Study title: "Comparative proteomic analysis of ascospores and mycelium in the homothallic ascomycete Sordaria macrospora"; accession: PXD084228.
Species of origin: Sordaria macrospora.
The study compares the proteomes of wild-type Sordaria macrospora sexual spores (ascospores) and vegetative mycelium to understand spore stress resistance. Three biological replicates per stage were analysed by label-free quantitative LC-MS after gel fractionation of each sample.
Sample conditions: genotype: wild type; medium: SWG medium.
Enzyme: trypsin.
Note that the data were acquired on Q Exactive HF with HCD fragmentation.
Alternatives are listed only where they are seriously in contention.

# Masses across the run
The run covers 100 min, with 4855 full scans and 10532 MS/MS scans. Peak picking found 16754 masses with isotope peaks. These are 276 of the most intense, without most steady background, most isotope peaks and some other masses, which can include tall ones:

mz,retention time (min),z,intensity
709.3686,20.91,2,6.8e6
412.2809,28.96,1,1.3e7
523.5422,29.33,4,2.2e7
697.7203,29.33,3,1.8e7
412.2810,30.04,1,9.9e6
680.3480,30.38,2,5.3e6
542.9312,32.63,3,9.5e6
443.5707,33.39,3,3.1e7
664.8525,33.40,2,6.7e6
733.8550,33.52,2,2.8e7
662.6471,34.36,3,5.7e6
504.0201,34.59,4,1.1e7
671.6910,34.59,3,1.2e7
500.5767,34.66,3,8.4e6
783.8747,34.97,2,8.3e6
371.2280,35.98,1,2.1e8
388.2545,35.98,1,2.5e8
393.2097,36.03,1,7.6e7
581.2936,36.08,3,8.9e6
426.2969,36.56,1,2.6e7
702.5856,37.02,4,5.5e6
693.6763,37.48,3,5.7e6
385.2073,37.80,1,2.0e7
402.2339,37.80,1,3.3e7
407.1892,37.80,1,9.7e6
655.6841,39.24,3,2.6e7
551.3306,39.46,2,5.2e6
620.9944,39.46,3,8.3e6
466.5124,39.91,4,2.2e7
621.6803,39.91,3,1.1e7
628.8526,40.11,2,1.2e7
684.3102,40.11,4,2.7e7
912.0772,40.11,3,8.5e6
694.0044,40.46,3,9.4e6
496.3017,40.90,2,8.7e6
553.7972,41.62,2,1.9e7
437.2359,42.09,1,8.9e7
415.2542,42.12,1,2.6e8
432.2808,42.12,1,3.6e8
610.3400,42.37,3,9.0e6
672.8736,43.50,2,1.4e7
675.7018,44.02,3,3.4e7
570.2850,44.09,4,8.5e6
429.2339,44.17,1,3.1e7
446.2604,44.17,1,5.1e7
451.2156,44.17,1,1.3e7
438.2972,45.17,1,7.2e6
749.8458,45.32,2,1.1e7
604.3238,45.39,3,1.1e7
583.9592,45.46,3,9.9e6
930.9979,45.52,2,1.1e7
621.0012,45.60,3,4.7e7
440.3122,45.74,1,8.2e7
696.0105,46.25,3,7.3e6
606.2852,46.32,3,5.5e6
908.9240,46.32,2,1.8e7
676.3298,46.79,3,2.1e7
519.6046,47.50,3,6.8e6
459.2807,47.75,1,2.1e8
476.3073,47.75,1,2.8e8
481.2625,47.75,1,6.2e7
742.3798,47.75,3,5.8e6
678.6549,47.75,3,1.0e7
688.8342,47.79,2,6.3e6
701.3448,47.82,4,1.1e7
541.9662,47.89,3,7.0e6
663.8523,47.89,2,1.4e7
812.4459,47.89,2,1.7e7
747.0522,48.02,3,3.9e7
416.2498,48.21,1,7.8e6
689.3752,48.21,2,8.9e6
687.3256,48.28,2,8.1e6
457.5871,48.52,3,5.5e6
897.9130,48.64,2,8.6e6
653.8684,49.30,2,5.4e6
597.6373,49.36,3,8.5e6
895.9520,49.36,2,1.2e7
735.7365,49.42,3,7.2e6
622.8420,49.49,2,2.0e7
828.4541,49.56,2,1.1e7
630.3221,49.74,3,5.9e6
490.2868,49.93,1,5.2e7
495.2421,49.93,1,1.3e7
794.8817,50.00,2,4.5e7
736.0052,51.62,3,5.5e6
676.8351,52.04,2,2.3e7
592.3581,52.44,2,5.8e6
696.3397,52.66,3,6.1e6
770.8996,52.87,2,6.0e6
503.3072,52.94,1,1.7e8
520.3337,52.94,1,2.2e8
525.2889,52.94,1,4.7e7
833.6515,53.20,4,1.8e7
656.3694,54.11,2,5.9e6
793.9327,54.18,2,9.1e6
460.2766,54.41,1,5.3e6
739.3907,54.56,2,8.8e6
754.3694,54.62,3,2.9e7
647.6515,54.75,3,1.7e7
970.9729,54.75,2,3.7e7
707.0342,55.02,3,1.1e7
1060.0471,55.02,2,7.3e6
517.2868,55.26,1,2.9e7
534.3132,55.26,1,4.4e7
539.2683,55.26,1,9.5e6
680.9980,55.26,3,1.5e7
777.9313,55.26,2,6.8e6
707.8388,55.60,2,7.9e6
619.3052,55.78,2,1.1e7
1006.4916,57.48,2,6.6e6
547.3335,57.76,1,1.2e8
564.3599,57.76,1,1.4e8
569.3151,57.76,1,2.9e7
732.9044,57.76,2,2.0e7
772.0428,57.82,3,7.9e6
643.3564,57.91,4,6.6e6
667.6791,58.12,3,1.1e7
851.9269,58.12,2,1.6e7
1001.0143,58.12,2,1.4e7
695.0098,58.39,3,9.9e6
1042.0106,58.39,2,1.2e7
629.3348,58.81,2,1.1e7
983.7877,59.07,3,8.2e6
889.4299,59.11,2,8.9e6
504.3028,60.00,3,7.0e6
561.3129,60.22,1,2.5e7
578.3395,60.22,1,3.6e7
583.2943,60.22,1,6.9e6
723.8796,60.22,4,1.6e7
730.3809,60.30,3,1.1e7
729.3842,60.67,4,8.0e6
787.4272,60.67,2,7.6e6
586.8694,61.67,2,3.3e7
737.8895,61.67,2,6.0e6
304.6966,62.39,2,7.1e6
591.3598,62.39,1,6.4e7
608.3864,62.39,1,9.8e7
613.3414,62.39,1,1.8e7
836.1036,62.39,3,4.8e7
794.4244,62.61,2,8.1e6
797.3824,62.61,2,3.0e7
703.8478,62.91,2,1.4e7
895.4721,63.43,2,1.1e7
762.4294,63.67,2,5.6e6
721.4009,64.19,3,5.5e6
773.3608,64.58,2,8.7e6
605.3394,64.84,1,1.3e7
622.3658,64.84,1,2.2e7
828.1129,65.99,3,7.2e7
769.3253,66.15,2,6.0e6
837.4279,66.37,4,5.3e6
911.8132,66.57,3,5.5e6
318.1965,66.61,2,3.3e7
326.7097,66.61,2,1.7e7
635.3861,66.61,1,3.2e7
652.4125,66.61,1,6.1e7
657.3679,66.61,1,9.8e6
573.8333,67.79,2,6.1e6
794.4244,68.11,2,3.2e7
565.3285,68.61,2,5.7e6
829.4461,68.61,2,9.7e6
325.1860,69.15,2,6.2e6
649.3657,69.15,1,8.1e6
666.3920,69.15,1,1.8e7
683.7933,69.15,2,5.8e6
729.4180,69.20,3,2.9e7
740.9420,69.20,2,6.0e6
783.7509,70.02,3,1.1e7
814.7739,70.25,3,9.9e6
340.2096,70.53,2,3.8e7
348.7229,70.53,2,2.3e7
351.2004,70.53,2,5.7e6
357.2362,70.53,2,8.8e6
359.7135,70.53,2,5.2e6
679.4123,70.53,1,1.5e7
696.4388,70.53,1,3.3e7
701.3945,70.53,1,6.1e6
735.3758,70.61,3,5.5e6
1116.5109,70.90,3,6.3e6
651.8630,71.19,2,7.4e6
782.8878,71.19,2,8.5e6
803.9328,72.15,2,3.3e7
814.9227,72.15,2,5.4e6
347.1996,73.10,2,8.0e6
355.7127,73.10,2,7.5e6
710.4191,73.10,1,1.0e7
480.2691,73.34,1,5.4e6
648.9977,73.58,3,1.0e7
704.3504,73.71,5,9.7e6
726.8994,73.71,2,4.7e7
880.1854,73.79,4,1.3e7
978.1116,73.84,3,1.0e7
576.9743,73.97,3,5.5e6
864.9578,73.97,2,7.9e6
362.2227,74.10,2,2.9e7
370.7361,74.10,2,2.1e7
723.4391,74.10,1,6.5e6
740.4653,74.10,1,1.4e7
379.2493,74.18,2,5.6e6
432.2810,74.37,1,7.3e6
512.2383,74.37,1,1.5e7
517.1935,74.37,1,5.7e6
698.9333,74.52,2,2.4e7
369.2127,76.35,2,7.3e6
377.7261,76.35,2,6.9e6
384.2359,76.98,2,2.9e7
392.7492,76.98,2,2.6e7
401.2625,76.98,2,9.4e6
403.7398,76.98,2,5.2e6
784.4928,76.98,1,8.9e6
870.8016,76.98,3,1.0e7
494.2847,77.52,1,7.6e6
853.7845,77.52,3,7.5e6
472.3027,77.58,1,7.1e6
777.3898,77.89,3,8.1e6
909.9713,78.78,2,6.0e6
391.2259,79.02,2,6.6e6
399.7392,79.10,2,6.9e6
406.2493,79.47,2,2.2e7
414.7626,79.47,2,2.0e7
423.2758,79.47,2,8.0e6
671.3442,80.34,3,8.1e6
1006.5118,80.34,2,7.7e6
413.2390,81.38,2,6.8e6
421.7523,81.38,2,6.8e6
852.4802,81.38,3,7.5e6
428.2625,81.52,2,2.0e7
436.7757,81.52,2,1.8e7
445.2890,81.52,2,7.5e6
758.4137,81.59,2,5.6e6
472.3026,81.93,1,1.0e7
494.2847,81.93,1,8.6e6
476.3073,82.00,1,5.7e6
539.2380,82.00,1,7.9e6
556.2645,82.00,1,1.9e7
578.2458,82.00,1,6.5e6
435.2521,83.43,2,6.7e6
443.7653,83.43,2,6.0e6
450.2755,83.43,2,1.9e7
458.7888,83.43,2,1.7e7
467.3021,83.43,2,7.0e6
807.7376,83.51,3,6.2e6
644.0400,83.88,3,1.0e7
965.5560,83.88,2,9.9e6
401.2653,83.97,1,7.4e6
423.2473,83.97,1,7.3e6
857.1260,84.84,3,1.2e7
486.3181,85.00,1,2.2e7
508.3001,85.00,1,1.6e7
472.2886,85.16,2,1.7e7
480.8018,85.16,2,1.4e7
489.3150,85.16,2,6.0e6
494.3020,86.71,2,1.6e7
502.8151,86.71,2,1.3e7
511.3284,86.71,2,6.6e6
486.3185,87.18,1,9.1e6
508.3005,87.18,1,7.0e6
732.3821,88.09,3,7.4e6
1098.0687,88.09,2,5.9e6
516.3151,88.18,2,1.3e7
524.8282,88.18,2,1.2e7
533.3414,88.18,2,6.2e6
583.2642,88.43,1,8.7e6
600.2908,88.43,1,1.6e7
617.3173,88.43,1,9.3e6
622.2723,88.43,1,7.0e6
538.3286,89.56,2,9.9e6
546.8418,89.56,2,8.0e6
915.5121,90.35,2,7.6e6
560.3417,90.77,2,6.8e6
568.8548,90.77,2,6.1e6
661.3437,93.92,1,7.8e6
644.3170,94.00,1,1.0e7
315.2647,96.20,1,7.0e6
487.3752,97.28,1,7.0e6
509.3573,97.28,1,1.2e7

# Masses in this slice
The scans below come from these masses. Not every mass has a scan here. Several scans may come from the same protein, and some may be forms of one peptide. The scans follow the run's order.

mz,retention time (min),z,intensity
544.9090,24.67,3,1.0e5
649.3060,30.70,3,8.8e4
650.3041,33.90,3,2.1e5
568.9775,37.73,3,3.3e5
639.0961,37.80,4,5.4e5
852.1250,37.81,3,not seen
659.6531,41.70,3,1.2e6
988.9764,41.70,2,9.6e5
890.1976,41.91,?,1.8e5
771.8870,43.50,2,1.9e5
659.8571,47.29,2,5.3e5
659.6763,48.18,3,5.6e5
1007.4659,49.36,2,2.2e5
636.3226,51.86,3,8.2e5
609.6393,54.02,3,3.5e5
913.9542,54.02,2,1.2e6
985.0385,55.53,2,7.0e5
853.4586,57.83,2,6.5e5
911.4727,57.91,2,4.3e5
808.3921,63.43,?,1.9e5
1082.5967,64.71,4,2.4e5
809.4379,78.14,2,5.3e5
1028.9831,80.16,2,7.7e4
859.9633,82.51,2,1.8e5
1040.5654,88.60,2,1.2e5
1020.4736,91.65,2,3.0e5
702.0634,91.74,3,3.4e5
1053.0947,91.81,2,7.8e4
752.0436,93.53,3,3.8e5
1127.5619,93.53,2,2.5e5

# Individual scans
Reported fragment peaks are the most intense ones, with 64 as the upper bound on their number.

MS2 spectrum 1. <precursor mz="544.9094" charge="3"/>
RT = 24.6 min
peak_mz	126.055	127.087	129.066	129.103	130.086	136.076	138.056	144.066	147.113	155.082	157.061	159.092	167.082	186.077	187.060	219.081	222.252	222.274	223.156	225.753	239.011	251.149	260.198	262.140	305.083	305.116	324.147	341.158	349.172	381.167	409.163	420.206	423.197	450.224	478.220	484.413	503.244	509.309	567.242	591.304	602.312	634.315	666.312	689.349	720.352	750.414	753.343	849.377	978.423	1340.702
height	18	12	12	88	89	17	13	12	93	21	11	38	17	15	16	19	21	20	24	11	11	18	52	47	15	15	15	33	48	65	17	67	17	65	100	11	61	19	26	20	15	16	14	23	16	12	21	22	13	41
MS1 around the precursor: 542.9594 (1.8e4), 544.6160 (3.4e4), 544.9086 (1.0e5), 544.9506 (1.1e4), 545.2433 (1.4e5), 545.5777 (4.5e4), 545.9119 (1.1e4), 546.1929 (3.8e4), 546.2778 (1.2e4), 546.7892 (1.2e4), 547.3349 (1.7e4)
Labelled peaks:
478.220	b(4)
147.113	y(1)
130.086	y(1)-NH3
129.103	y(1)-H2O
420.206	y(4)
450.224	a(4)
381.167	int(GWH)
503.244	y(5)-CH4SO
349.172	y(3)
262.140	y(2)
159.092	imm(W)
341.158	b(3)
567.242	y(5)
223.156	int(HI-CO)
689.349	y(7)-CH4SO
849.377	y(8)-CH4SO
753.343	y(7)
155.082	b(2)
591.304	b(5)
219.081	int(M[Oxidation]A)
251.149	int(HI)
720.352	b(6)
602.312	y(6)-CH4SO
324.147	int(WH)
666.312	y(6)
978.423	y(9)-CH4SO
127.087	a(2)
Proposed peptides:
1) PGWHIEC[Carbamidomethyl]SVM[Oxidation]ASDK | 99%
From: cysteine--tRNA ligase (SMACR_03362, A0A8S8ZV43)

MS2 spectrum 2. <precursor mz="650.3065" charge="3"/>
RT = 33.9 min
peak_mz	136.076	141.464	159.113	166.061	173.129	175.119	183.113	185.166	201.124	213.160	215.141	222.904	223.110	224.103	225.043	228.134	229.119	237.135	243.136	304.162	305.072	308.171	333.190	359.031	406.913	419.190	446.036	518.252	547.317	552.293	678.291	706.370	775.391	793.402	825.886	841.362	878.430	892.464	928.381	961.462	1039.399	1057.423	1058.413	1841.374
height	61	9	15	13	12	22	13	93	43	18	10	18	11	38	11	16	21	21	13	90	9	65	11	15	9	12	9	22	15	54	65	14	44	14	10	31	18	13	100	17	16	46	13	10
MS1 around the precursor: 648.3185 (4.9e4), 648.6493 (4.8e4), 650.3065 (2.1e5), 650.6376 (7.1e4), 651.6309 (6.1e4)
Labelled peaks:
928.381	y(7)
304.162	y(2)
678.291	y(5)
308.171	b(3)
136.076	imm(Y)
552.293	b(5)
1057.423	y(8)
775.391	b(8)-H2O
201.124	int(VE-CO)
841.362	y(6)
175.119	y(1)
518.252	y(4)
229.119	int(VE)
237.135	b(2)
1039.399	y(8)-H2O
706.370	b(7)
793.402	b(8)
892.464	b(9)
419.190	y(3)
Proposed peptides:
1) VHAPFPGSVESYC[Carbamidomethyl]VDER | 90%
From: Uncharacterized protein (SMACR_01089, A0A8S8ZFK4)

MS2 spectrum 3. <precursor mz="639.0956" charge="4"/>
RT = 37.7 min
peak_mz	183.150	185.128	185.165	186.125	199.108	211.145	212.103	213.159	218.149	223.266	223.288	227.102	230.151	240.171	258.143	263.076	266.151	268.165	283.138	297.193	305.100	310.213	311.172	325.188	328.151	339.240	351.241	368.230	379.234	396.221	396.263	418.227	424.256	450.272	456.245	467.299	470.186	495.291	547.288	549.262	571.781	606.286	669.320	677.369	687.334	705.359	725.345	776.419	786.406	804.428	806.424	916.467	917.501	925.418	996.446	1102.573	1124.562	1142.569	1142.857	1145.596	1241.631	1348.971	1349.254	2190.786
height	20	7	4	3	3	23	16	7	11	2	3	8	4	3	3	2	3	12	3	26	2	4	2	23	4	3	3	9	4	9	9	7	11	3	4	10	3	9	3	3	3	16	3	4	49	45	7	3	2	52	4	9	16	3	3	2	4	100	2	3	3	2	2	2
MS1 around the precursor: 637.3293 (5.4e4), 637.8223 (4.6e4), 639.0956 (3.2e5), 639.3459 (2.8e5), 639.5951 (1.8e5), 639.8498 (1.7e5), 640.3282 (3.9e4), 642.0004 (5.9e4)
Labelled peaks:
1142.569	y(11)
804.428	b(8)
687.334	y(7)
705.359	b(7)
211.145	int(PL)
325.188	int(GGPL)
183.150	int(PL-CO)
606.286	b(6)
212.103	int(GGP)
917.501	b(9)
268.165	int(GPL)
218.149	y(2)
916.467	y(9)
227.102	int(PE)
418.227	y(4)
213.159	int(VL)
185.128	int(LA)
230.151	a(2)
310.213	int(PLV)
456.245	int(PETK)
328.151	int(PET)
185.165	int(VL-CO)
1124.562	y(11)-H2O
199.108	int(PE-CO)
669.320	y(7)-H2O
470.186	int(PGDAE)
1241.631	y(12)
283.138	int(AGGP)
549.262	b(5)
571.781	y(11)^2+
258.143	b(2)
311.172	b(3)-H2O
786.406	b(8)-H2O
1102.573	b(12)
Proposed peptides:
1) KEAGYGVVLAGGPLVPETKPGDAEAK | 99%
From: cysteine--tRNA ligase (SMACR_03362, A0A8S8ZV43)

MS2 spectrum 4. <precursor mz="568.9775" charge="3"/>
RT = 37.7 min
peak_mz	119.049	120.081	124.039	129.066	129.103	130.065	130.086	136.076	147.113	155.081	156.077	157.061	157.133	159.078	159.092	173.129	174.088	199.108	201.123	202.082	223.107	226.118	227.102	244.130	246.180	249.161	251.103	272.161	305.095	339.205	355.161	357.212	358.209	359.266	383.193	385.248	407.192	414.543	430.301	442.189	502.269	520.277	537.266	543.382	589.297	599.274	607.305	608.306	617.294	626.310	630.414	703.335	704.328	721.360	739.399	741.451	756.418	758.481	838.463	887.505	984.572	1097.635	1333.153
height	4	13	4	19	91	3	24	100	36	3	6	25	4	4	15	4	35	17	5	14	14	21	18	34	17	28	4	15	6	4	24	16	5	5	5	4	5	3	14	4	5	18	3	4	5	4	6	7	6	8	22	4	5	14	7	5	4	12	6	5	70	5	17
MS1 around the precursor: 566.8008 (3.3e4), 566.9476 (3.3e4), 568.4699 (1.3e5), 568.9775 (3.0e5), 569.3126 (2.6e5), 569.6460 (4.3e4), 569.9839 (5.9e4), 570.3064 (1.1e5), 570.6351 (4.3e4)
Labelled peaks:
136.076	imm(Y)
129.103	y(1)-H2O
984.572	y(9)
147.113	y(1)
174.088	a(2)
244.130	int(DK)
355.161	int(PEQ)
130.086	y(1)-NH3
630.414	y(6)
520.277	int(YDKI)
227.102	int(PE)
199.108	int(PE-CO)
246.180	y(2)
357.212	int(DKI)
272.161	int(SLA)
721.360	b(6)
202.082	b(2)
223.107	int(SY-CO)
430.301	y(4)
758.481	y(7)
626.310	int(PEQSLA)
359.266	y(3)
201.123	int(SL)
887.505	y(8)
407.192	int(YDK)
741.451	y(7)-NH3
1097.635	y(10)
704.328	b(6)-NH3
173.129	int(SL-CO)
543.382	y(5)
442.189	int(PEQS)
251.103	int(SY)
703.335	b(6)-H2O
Proposed peptides:
1) NSYDKIPEQSLALVK | 99%
From: Importin N-terminal domain-containing protein (SMACR_02551, A0A8S8ZGY0)

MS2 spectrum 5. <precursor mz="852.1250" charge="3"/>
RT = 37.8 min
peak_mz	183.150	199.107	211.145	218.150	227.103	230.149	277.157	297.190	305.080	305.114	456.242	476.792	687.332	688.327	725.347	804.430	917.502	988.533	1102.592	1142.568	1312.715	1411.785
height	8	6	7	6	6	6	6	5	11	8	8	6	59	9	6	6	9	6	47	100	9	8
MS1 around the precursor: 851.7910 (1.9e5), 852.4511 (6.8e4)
Labelled peaks:
1142.568	y(11)
687.332	y(7)
1102.592	b(12)
688.327	b(7)-NH3
917.502	b(9)
1312.715	b(14)
456.242	int(PETK)
1411.785	b(15)
183.150	int(PL-CO)
211.145	int(PL)
804.430	b(8)
199.107	int(PE-CO)
227.103	int(PE)
230.149	a(2)
988.533	b(10)
218.150	y(2)
Proposed peptides:
1) KEAGYGVVLAGGPLVPETKPGDAEAK at M+1 | 90%
From: cysteine--tRNA ligase (SMACR_03362, A0A8S8ZV43)

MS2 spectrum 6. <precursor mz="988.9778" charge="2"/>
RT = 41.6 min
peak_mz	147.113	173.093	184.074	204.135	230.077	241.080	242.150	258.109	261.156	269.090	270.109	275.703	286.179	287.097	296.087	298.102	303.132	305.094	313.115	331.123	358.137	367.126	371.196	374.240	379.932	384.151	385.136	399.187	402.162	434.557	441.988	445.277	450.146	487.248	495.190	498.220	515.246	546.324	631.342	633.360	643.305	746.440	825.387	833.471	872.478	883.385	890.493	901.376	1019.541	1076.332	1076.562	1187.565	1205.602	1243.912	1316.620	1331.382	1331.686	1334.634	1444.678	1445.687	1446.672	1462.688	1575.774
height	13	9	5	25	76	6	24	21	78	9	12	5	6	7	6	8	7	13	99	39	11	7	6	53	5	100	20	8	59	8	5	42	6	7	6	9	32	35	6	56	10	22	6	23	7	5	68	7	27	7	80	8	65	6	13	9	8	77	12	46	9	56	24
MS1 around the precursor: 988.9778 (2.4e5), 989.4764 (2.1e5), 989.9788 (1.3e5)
Labelled peaks:
384.151	b(4)-H2O
313.115	b(3)-H2O
1076.562	y(12)
261.156	y(3)
1334.634	y(14)
230.077	b(2)
890.493	y(10)
1205.602	y(13)
402.162	b(4)
633.360	y(7)
1462.688	y(15)
374.240	y(4)
1445.687	y(15)-NH3
445.277	y(5)
331.123	b(3)
546.324	y(6)
515.246	b(5)
1019.541	y(11)
204.135	y(2)
242.150	int(LQ)
1575.774	y(16)
833.471	y(9)
746.440	y(8)
258.109	int(QE)
385.136	b(4)-NH3
147.113	y(1)
1316.620	y(14)-H2O
1444.678	y(15)-H2O
643.305	b(6)
173.093	int(TA)
498.220	b(5)-NH3
487.248	a(5)
303.132	a(3)
872.478	y(10)-H2O
883.385	b(8)-H2O
Proposed peptides:
1) NDTALQEEGEGSLSTALGGK | 99%
From: cysteine--tRNA ligase (SMACR_03362, A0A8S8ZV43)

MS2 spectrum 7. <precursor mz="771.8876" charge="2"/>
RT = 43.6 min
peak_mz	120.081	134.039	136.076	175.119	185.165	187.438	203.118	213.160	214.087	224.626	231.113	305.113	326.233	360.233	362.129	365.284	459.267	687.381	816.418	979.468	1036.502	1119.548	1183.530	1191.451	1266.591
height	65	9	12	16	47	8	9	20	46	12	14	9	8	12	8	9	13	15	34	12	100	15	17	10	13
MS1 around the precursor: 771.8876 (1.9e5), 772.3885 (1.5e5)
Labelled peaks:
1036.502	y(9)
120.081	imm(F)
185.165	a(2)
816.418	y(7)
213.160	b(2)
1183.530	y(10)
175.119	y(1)
1119.548	y(10)-CH4SO
687.381	y(6)
459.267	y(4)
360.233	b(3)
136.076	imm(Y)
979.468	y(8)
Proposed peptides:
1) VLFM[Oxidation]GYEEVQGVR | 99%
From: Uncharacterized protein (SMACR_01089, A0A8S8ZFK4)

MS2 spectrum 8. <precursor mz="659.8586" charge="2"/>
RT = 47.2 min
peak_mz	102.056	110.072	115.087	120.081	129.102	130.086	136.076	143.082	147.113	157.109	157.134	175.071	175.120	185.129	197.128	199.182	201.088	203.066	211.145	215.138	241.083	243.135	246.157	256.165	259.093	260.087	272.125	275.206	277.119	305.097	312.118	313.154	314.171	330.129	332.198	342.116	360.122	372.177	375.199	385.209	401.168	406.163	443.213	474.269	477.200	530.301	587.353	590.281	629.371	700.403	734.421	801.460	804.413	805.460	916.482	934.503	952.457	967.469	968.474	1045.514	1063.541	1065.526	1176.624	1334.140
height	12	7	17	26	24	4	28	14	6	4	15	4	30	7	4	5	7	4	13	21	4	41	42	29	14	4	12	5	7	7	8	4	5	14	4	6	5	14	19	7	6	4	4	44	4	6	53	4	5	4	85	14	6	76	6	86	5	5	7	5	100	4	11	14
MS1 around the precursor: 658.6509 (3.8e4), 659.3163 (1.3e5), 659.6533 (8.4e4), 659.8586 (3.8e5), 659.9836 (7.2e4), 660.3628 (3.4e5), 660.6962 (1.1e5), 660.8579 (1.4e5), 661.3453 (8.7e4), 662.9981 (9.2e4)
Labelled peaks:
1063.541	y(9)
934.503	y(8)
734.421	y(6)
805.460	y(7)
587.353	y(5)
474.269	y(4)
246.157	y(2)
243.135	int(IE)
175.120	y(1)
256.165	b(3)
120.081	imm(F)
215.138	int(IE-CO)
375.199	y(3)
115.087	a(2)
157.134	int(AI-CO)
259.093	int(EE)
372.177	int(IEE)
143.082	b(2)
330.129	int(EEA)
102.056	imm(E)
1176.624	y(10)
312.118	int(EEA-H2O)
201.088	int(EA)
385.209	b(4)
185.129	int(AI)
916.482	y(8)-H2O
314.171	int(AIE)
332.198	int(AFI)
241.083	int(EE-H2O)
477.200	int(EEAF)
157.109	y(1)-H2O
443.213	int(AIEE)
Proposed peptides:
1) AAIEEAFIVEAR | 99%
From: Cap binding protein (SMACR_04407, A0A8S8ZT57)

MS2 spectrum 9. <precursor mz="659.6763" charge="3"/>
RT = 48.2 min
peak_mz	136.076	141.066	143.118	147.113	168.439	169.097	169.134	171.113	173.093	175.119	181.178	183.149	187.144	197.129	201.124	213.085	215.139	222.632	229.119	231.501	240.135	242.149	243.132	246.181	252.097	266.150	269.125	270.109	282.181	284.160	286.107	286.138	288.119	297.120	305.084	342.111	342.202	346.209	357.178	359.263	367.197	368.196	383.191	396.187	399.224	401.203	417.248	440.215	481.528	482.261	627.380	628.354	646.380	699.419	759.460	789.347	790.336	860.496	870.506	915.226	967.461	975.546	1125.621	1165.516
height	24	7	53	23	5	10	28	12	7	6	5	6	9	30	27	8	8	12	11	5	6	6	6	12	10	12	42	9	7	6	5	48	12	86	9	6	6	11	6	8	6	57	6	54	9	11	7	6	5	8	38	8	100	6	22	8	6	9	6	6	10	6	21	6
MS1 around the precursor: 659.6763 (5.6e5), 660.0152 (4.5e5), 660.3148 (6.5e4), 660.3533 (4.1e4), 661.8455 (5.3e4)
Labelled peaks:
646.380	y(6)
143.118	a(2)
286.138	b(3)
147.113	y(1)
759.460	y(7)
288.119	int(GTE)
246.181	y(2)
171.113	b(2)
401.203	int(IGTE)
860.496	y(8)
399.224	b(4)
270.109	int(GTE-H2O)
359.263	y(3)
342.202	int(ELV)
975.546	y(9)
357.178	int(DLQ)
Proposed peptides:
1) AVDLQTASSEDTIGTELVK | 99%
From: Cap binding protein (SMACR_04407, A0A8S8ZT57)

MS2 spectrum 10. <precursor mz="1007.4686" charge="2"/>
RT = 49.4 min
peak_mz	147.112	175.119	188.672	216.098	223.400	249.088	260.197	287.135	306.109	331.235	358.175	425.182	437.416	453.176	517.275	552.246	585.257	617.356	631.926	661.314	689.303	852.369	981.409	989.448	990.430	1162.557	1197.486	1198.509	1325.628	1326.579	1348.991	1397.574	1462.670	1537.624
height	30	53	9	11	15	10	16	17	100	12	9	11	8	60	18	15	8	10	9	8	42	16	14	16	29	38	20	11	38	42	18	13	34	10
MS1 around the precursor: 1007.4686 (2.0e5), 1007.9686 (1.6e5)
Labelled peaks: no ion series assigned
Proposed peptides: unidentified

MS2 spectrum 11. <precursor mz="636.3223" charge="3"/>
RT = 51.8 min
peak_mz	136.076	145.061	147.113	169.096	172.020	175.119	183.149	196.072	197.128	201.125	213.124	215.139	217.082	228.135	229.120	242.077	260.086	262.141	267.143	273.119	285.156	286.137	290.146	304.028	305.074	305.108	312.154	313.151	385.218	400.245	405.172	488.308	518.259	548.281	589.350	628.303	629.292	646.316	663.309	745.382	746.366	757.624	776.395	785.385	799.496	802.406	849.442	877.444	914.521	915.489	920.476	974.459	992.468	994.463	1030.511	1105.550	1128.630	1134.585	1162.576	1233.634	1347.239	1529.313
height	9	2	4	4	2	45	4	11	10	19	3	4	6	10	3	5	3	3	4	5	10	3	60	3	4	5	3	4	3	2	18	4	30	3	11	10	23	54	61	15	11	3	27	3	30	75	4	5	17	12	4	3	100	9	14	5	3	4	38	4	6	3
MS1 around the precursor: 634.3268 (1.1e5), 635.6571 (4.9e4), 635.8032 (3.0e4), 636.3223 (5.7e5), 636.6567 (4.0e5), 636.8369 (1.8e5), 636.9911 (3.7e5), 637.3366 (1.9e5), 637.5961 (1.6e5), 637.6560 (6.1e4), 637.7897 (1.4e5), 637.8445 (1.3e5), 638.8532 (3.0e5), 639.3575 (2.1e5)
Labelled peaks:
992.468	b(8)
802.406	y(7)
663.309	b(5)
290.146	y(2)
646.316	y(5)
175.119	y(1)
1162.576	b(10)
518.259	y(4)
776.395	b(6)
629.292	y(5)-NH3
201.125	int(DL-CO)
405.172	y(3)
745.382	y(6)
1030.511	y(9)
915.489	y(8)
628.303	y(5)-H2O
285.156	int(GVQ)
197.128	int(LT-H2O)
228.135	int(VQ)
136.076	imm(Y)
217.082	int(TD)
1105.550	b(9)
877.444	b(7)
273.119	y(2)-NH3
215.139	int(LT)
849.442	a(7)
1134.585	a(10)
974.459	b(8)-H2O
385.218	b(3)
785.385	y(7)-NH3
548.281	b(4)
229.120	int(DL)
Proposed peptides:
1) IRDYDLTDLGVQLDDR | 99%
From: cysteine--tRNA ligase (SMACR_03362, A0A8S8ZV43)

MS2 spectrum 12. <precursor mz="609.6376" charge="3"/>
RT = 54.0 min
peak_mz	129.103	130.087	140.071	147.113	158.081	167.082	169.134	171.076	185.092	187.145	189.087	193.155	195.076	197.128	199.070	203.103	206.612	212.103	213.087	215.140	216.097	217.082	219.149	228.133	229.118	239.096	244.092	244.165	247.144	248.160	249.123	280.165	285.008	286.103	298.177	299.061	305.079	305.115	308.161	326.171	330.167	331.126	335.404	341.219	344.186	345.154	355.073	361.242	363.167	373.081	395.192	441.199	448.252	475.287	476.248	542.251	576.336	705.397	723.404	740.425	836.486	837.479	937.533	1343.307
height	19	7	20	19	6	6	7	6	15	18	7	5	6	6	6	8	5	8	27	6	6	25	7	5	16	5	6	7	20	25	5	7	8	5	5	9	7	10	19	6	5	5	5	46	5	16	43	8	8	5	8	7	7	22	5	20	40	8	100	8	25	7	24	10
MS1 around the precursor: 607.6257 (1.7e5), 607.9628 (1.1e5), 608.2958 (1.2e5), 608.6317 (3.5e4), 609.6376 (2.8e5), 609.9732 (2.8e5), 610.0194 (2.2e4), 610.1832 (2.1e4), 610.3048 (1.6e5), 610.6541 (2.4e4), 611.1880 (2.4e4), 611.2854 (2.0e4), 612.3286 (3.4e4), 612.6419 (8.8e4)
Labelled peaks:
723.404	y(6)
576.336	y(5)
213.087	b(2)-H2O
248.160	y(2)
217.082	int(DT)
836.486	y(7)
937.533	y(8)
475.287	y(4)
542.251	b(5)-H2O
129.103	y(1)-H2O
147.113	y(1)
187.145	int(TI-CO)
345.154	int(FTN-H2O)
229.118	int(ID)
705.397	y(6)-H2O
361.242	y(3)
203.103	a(2)
363.167	int(FTN)
130.087	y(1)-NH3
189.087	int(TS)
441.199	b(4)-H2O
215.140	int(TI)
244.092	int(DQ)
199.070	int(DT-H2O)
197.128	int(TI-H2O)
171.076	int(TS-H2O)
326.171	b(3)-H2O
216.097	int(TN)
331.126	int(SDQ)
228.133	int(NL)
330.167	int(TID)
249.123	int(FT)
476.248	int(IFTN)
Proposed peptides:
1) ETIDTSDQTIFTNLTK | 99%
From: cysteine--tRNA ligase (SMACR_03362, A0A8S8ZV43)

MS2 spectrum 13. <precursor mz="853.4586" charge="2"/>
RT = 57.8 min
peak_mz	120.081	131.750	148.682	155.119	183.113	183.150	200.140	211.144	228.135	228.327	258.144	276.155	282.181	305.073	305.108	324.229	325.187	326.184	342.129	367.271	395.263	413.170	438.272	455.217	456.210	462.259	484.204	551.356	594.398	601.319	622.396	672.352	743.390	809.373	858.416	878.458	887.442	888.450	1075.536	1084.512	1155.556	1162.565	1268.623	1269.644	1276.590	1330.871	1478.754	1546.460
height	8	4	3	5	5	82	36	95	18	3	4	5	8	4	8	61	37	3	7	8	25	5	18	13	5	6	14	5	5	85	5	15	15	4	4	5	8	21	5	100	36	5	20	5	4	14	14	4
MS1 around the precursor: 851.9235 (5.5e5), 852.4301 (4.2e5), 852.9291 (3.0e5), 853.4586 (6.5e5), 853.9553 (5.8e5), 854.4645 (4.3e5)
Labelled peaks:
1084.512	y(10)
211.144	int(LP)
601.319	y(5)
183.150	int(LP-CO)
324.229	int(LPL)
325.187	b(3)
1155.556	y(11)
200.140	a(2)
395.263	int(PLLA)
1268.623	y(12)
438.272	b(4)
228.135	b(2)
743.390	y(7)
672.352	y(6)
484.204	int(PEDAA)
1478.754	y(14)
455.217	int(PLDE)
282.181	int(LAP)
342.129	int(PED)
594.398	a(6)
551.356	b(5)
276.155	y(2)
622.396	b(6)
413.170	int(APED)
258.144	y(2)-H2O
858.416	y(8)
Proposed peptides:
1) NLPLLAPEDAAPLDEK | 99%
From: cysteine--tRNA ligase (SMACR_03362, A0A8S8ZV43)

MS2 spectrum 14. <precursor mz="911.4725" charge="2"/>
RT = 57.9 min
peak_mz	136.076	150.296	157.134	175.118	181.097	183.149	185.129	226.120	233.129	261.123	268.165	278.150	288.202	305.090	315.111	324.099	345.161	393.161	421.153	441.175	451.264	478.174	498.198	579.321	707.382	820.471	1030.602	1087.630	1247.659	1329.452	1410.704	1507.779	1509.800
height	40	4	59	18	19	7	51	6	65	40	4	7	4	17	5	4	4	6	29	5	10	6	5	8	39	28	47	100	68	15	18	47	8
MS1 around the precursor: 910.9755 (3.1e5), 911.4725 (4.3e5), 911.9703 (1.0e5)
Labelled peaks:
1087.630	y(9)
1247.659	y(10)
233.129	int(PY-CO)
157.134	a(2)
185.129	b(2)
1507.779	y(12)
1030.602	y(8)
136.076	imm(Y)
261.123	int(PY)
707.382	y(5)
421.153	int(PYC[Carbamidomethyl])
820.471	y(6)
1410.704	y(11)
175.118	y(1)
451.264	y(3)
579.321	y(4)
478.174	int(PYC[Carbamidomethyl]G)
315.111	int(C[Carbamidomethyl]GP)
268.165	int(GPI)
288.202	y(2)
324.099	int(YC[Carbamidomethyl])
Proposed peptides:
1) ALEPYC[Carbamidomethyl]GPIIQQYIR at M+1 | 99%
From: Importin N-terminal domain-containing protein (SMACR_02551, A0A8S8ZGY0)

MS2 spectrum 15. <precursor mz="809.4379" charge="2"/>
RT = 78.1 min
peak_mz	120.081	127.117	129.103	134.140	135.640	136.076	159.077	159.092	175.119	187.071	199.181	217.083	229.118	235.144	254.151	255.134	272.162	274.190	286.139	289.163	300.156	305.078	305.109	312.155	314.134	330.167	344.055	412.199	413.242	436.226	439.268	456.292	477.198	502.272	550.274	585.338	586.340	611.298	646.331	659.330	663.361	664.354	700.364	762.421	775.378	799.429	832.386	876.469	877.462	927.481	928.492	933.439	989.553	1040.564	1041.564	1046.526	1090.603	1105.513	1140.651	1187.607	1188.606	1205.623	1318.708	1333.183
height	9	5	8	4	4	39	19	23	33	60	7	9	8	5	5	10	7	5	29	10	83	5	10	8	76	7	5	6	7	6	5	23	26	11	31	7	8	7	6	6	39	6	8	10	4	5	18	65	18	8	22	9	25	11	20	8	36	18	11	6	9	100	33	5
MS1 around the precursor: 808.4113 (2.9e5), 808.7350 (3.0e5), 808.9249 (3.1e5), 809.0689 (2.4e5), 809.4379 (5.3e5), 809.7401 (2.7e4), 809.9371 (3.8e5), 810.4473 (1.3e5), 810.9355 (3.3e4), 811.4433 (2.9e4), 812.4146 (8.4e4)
Labelled peaks:
1205.623	y(10)
300.156	b(3)
876.469	y(7)
187.071	b(2)
663.361	y(5)
1090.603	y(9)
1318.708	y(11)
175.119	y(1)
550.274	y(4)
989.553	y(8)
159.077	a(2)
289.163	y(2)
762.421	y(6)
217.083	int(DT)
1188.606	y(10)-NH3
120.081	imm(F)
229.118	int(ID)
312.155	int(IDT-H2O)
413.242	b(4)
272.162	a(3)
611.298	b(6)-H2O
330.167	int(IDT)
1187.607	y(10)-H2O
436.226	y(3)
646.331	y(5)-NH3
Proposed peptides:
1) DALIDTINVLNFNR | 99%
From: Cap binding protein (SMACR_04407, A0A8S8ZT57)
Another precursor seems to contribute: GVWSVLAYDADTVITGSADNNVR (3+), giving y(2) 274.190, y(4) 502.272, y(8) 832.386, y(9) 933.439, y(10) 1046.526

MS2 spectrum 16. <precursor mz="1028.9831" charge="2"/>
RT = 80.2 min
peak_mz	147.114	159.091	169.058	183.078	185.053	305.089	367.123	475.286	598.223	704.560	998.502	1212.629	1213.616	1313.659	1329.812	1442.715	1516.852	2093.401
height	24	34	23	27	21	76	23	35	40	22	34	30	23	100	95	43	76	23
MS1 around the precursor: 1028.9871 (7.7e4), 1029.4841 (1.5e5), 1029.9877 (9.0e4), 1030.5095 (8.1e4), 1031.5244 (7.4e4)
Labelled peaks:
1313.659	y(11)
1442.715	y(12)
598.223	b(5)-NH3
475.286	y(4)
159.091	imm(W)
998.502	y(8)
1212.629	y(10)
183.078	b(2)-NH3
147.114	y(1)
Proposed peptides:
1) QADNWETTLDNFFTNIK | 90%
From: cysteine--tRNA ligase (SMACR_03362, A0A8S8ZV43)

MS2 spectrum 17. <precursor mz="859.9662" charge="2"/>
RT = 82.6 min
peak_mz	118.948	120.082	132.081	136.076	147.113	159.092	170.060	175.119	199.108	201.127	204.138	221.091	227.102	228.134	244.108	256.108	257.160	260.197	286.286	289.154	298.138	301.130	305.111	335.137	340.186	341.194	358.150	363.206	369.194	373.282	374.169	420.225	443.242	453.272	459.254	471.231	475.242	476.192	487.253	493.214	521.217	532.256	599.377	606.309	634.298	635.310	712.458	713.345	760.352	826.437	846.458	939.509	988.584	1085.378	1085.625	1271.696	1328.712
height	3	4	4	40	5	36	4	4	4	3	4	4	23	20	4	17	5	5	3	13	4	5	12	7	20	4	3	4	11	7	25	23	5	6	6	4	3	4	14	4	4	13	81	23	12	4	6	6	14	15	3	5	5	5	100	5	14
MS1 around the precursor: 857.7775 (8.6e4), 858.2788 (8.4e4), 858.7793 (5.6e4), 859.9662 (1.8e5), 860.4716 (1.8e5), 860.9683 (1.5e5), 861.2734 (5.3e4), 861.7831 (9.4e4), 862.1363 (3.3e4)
Labelled peaks:
1085.625	y(9)
599.377	y(5)
136.076	imm(Y)
159.092	imm(W)
374.169	int(PEF)
227.102	int(PE)
228.134	b(3)
340.186	int(LPE)
487.253	int(PEFL)
634.298	b(6)
373.282	y(3)
453.272	int(LPEL)
712.458	y(6)
713.345	b(7)-H2O
147.113	y(1)
1271.696	y(10)
260.197	y(2)
244.108	int(GW)
221.091	int(YG)
199.108	int(PE-CO)
120.082	imm(F)
Proposed peptides:
1) GGIYGWPEFLPELLK | 99%
From: Importin N-terminal domain-containing protein (SMACR_02551, A0A8S8ZGY0)

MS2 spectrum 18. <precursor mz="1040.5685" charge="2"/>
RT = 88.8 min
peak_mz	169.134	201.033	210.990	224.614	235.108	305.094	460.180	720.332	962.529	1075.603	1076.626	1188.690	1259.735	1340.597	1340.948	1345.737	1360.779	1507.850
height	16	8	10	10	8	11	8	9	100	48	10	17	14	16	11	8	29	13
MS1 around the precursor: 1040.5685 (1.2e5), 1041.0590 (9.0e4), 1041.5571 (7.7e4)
Labelled peaks:
962.529	y(8)
1075.603	y(9)
1360.779	y(12)
1188.690	y(10)
1259.735	y(11)
1507.850	y(13)
720.332	b(7)
235.108	a(2)
Proposed peptides:
1) DFGGPVFTAILPYLQSNLK | 90%
From: Importin N-terminal domain-containing protein (SMACR_02551, A0A8S8ZGY0)

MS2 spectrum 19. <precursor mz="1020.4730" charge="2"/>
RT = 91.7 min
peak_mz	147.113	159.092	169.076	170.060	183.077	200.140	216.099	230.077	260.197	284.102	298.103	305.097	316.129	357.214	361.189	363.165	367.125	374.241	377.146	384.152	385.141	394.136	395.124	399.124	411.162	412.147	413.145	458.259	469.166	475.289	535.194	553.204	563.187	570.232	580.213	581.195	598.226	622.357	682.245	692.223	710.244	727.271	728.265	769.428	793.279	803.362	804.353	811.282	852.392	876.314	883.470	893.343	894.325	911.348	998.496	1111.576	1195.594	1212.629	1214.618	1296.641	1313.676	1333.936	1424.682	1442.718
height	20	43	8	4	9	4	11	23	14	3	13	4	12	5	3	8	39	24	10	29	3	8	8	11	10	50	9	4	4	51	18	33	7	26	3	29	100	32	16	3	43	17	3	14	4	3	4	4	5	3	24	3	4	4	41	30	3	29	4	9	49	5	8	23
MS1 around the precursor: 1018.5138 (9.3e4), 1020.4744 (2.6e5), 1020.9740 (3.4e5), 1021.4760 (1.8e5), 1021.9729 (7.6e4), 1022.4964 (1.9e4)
Compared with scan 16, this peptide measures about 17.02 Da lighter. The peaks in common include that scan's y(1), y(4), y(8), y(10), y(11) and y(12).
Labelled peaks:
598.226	b(5)
475.289	y(4)
412.147	b(4)
1313.676	y(11)
159.092	imm(W)
710.244	b(6)-NH3
998.496	y(8)
622.357	y(5)
1111.576	y(9)
384.152	a(4)
581.195	b(5)-NH3
1212.629	y(10)
570.232	a(5)
883.470	y(7)
374.241	y(3)
1442.718	y(12)
230.077	int(DN)
147.113	y(1)
727.271	b(6)
769.428	y(6)
260.197	y(2)
298.103	b(3)
316.129	int(WE)
216.099	int(TN)
377.146	int(DNF)
183.077	b(2)
1296.641	y(11)-NH3
363.165	int(FTN)
394.136	b(4)-H2O
395.124	b(4)-NH3
357.214	y(3)-NH3
458.259	y(4)-NH3
911.348	b(8)-H2O
1195.594	y(10)-NH3
580.213	b(5)-H2O
Proposed peptides:
1) [Gln->pyro-Glu]-QADNWETTLDNFFTNIK | 99%
From: cysteine--tRNA ligase (SMACR_03362, A0A8S8ZV43)

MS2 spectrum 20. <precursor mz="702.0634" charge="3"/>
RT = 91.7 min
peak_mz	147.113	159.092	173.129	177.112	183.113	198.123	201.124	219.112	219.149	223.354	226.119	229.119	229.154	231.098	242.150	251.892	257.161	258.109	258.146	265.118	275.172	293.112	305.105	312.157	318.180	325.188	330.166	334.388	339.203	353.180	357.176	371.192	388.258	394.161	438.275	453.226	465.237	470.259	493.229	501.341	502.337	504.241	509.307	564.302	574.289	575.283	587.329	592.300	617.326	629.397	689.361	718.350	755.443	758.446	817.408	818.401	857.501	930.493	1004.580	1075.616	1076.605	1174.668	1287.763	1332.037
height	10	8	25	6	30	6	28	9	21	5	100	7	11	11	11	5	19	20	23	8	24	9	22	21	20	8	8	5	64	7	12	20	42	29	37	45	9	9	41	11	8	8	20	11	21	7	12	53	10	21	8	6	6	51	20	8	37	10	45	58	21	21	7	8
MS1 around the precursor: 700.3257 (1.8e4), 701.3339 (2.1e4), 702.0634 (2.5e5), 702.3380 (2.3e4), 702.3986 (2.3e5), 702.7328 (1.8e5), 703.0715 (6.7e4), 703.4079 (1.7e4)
Labelled peaks:
226.119	int(PQ)
339.203	int(PQI)
1075.616	y(9)
592.300	b(5)
758.446	y(6)
1004.580	y(8)
388.258	y(3)
493.229	b(4)
438.275	int(VPQI)
857.501	y(7)
183.113	b(2)-H2O
394.161	int(TEY)
201.124	b(2)
173.129	a(2)
275.172	y(2)
258.146	y(2)-NH3
312.157	b(3)-H2O
1174.668	y(10)
629.397	y(5)
574.289	b(5)-H2O
258.109	int(EQ)
509.307	int(PQIVA)
318.180	int(VAF)
371.192	int(EQI)
817.408	b(7)
257.161	y(2)-H2O
357.176	int(VEQ)
231.098	int(TE)
564.302	a(5)
242.150	int(QI)
501.341	y(4)
930.493	b(8)
147.113	y(1)
465.237	a(4)
219.112	int(AF)
470.259	int(VEQI)
293.112	int(EY)
265.118	int(EY-CO)
325.188	int(VPQ)
330.166	b(3)
689.361	b(6)
353.180	int(EQI-H2O)
1287.763	y(11)
229.119	int(VE)
198.123	int(PQ-CO)
Proposed peptides:
1) VTEYVPQIVAFVEQIIQK | 99%
From: cysteine--tRNA ligase (SMACR_03362, A0A8S8ZV43)

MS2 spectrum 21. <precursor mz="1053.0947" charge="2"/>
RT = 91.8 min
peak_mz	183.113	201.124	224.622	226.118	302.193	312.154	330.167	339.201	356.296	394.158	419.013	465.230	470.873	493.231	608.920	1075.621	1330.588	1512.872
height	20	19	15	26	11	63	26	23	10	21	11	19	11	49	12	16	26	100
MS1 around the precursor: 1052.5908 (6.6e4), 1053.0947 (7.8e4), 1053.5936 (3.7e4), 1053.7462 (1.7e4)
Labelled peaks:
1512.872	y(13)
312.154	b(3)-H2O
493.231	b(4)
226.118	int(PQ)
330.167	b(3)
183.113	b(2)-H2O
201.124	b(2)
1075.621	y(9)
Proposed peptides:
1) VTEYVPQIVAFVEQIIQK at M+1 | 90%
From: cysteine--tRNA ligase (SMACR_03362, A0A8S8ZV43)

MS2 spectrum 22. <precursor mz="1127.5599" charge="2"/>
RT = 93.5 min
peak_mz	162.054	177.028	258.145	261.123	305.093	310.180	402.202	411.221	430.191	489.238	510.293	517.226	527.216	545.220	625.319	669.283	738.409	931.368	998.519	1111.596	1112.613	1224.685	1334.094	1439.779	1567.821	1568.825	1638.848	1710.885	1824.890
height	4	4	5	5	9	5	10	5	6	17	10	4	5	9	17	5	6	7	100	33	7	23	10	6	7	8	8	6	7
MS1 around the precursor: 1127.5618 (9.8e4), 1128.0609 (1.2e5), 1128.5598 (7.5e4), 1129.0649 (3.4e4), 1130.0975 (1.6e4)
Labelled peaks:
998.519	y(8)
1111.596	y(9)
1224.685	y(10)
489.238	int(PYLD)
625.319	y(5)
510.293	y(4)
545.220	b(6)
1638.848	y(14)
1568.825	y(13) M+1
931.368	b(10)
1567.821	y(13)
738.409	y(6)
430.191	b(5)
261.123	int(PY)
669.283	b(8)-H2O
527.216	b(6)-H2O
258.145	int(SGL)
310.180	y(2)
517.226	a(6)
Proposed peptides:
1) N[Deamidated]GSGLDAAEDVLLPYLDSLYK | 95%
From: cysteine--tRNA ligase (SMACR_03362, A0A8S8ZV43)

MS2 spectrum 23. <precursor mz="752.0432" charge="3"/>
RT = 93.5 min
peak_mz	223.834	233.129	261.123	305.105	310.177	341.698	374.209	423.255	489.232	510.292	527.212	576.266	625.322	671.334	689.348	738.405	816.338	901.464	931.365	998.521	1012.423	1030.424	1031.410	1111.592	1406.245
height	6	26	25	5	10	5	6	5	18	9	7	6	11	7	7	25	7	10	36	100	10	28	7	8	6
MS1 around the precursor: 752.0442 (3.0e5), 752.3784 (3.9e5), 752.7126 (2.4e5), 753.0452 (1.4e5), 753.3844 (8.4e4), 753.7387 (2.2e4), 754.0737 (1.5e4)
Same neutral mass as scan 22, at another charge and at about the same time. Shared peaks include that scan's b(10), y(2), y(4), y(5), y(6) and y(8).
Labelled peaks:
998.521	y(8)
931.365	b(10)
1030.424	b(11)
233.129	int(PY-CO)
261.123	int(PY)
738.405	y(6)
489.232	int(PYLD)
625.322	y(5)
901.464	y(7)
310.177	y(2)
1012.423	b(11)-H2O
510.292	y(4)
527.212	b(6)-H2O
816.338	b(9)
689.348	int(PYLDSL)
576.266	int(PYLDS)
374.209	int(LPY)
Proposed peptides:
1) N[Deamidated]GSGLDAAEDVLLPYLDSLYK | 95%
From: cysteine--tRNA ligase (SMACR_03362, A0A8S8ZV43)

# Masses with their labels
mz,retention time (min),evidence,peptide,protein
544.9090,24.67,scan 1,PGWHIEC[Carbamidomethyl]SVM[Oxidation]ASDK,cysteine--tRNA ligase (A0A8S8ZV43)
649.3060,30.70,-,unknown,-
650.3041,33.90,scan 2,VHAPFPGSVESYC[Carbamidomethyl]VDER,Uncharacterized protein (A0A8S8ZFK4)
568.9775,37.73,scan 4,NSYDKIPEQSLALVK,Importin N-terminal domain-containing protein (A0A8S8ZGY0)
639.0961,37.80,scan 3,KEAGYGVVLAGGPLVPETKPGDAEAK,cysteine--tRNA ligase (A0A8S8ZV43)
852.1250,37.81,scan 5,KEAGYGVVLAGGPLVPETKPGDAEAK at M+1,cysteine--tRNA ligase (A0A8S8ZV43)
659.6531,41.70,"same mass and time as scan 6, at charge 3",NDTALQEEGEGSLSTALGGK,cysteine--tRNA ligase (A0A8S8ZV43)
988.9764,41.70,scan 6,NDTALQEEGEGSLSTALGGK,cysteine--tRNA ligase (A0A8S8ZV43)
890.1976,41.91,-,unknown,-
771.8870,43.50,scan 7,VLFM[Oxidation]GYEEVQGVR,Uncharacterized protein (A0A8S8ZFK4)
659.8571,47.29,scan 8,AAIEEAFIVEAR,Cap binding protein (A0A8S8ZT57)
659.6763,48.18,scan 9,AVDLQTASSEDTIGTELVK,Cap binding protein (A0A8S8ZT57)
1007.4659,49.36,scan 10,unknown,-
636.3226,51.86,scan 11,IRDYDLTDLGVQLDDR,cysteine--tRNA ligase (A0A8S8ZV43)
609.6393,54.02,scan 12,ETIDTSDQTIFTNLTK,cysteine--tRNA ligase (A0A8S8ZV43)
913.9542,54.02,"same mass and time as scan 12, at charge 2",ETIDTSDQTIFTNLTK,cysteine--tRNA ligase (A0A8S8ZV43)
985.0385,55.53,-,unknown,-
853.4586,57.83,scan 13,NLPLLAPEDAAPLDEK,cysteine--tRNA ligase (A0A8S8ZV43)
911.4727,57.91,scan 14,ALEPYC[Carbamidomethyl]GPIIQQYIR at M+1,Importin N-terminal domain-containing protein (A0A8S8ZGY0)
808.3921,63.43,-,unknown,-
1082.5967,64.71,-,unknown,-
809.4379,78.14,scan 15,DALIDTINVLNFNR,Cap binding protein (A0A8S8ZT57)
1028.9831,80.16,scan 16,QADNWETTLDNFFTNIK,cysteine--tRNA ligase (A0A8S8ZV43)
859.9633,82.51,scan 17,GGIYGWPEFLPELLK,Importin N-terminal domain-containing protein (A0A8S8ZGY0)
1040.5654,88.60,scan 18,DFGGPVFTAILPYLQSNLK,Importin N-terminal domain-containing protein (A0A8S8ZGY0)
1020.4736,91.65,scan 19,[Gln->pyro-Glu]-QADNWETTLDNFFTNIK,cysteine--tRNA ligase (A0A8S8ZV43)
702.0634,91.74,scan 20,VTEYVPQIVAFVEQIIQK,cysteine--tRNA ligase (A0A8S8ZV43)
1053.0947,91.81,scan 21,VTEYVPQIVAFVEQIIQK at M+1,cysteine--tRNA ligase (A0A8S8ZV43)
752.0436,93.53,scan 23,N[Deamidated]GSGLDAAEDVLLPYLDSLYK,cysteine--tRNA ligase (A0A8S8ZV43)
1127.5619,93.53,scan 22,N[Deamidated]GSGLDAAEDVLLPYLDSLYK,cysteine--tRNA ligase (A0A8S8ZV43)

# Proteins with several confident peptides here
- Scans 1, 3, 5, 6, 11, 12, 13, 16, 19, 20, 21, 22 and 23: 9 peptides of cysteine--tRNA ligase (SMACR_03362, A0A8S8ZV43). These scans cover residues 164-179, 185-210, 227-263, 287-304, 337-356, 384-397, 499-515 and 728-743 of its 856 residues.
- Scans 2 and 7: 2 peptides of Uncharacterized protein (SMACR_01089, A0A8S8ZFK4). These scans cover residues 109-125 and 227-239 of its 673 residues.
- Scans 4, 14, 17 and 18: 4 peptides of Importin N-terminal domain-containing protein (SMACR_02551, A0A8S8ZGY0). These scans cover residues 86-100, 129-143, 424-442 and 553-567 of its 944 residues.
- Scans 8, 9 and 15: 3 peptides of Cap binding protein (SMACR_04407, A0A8S8ZT57). These scans cover residues 168-186, 338-351 and 781-792 of its 833 residues.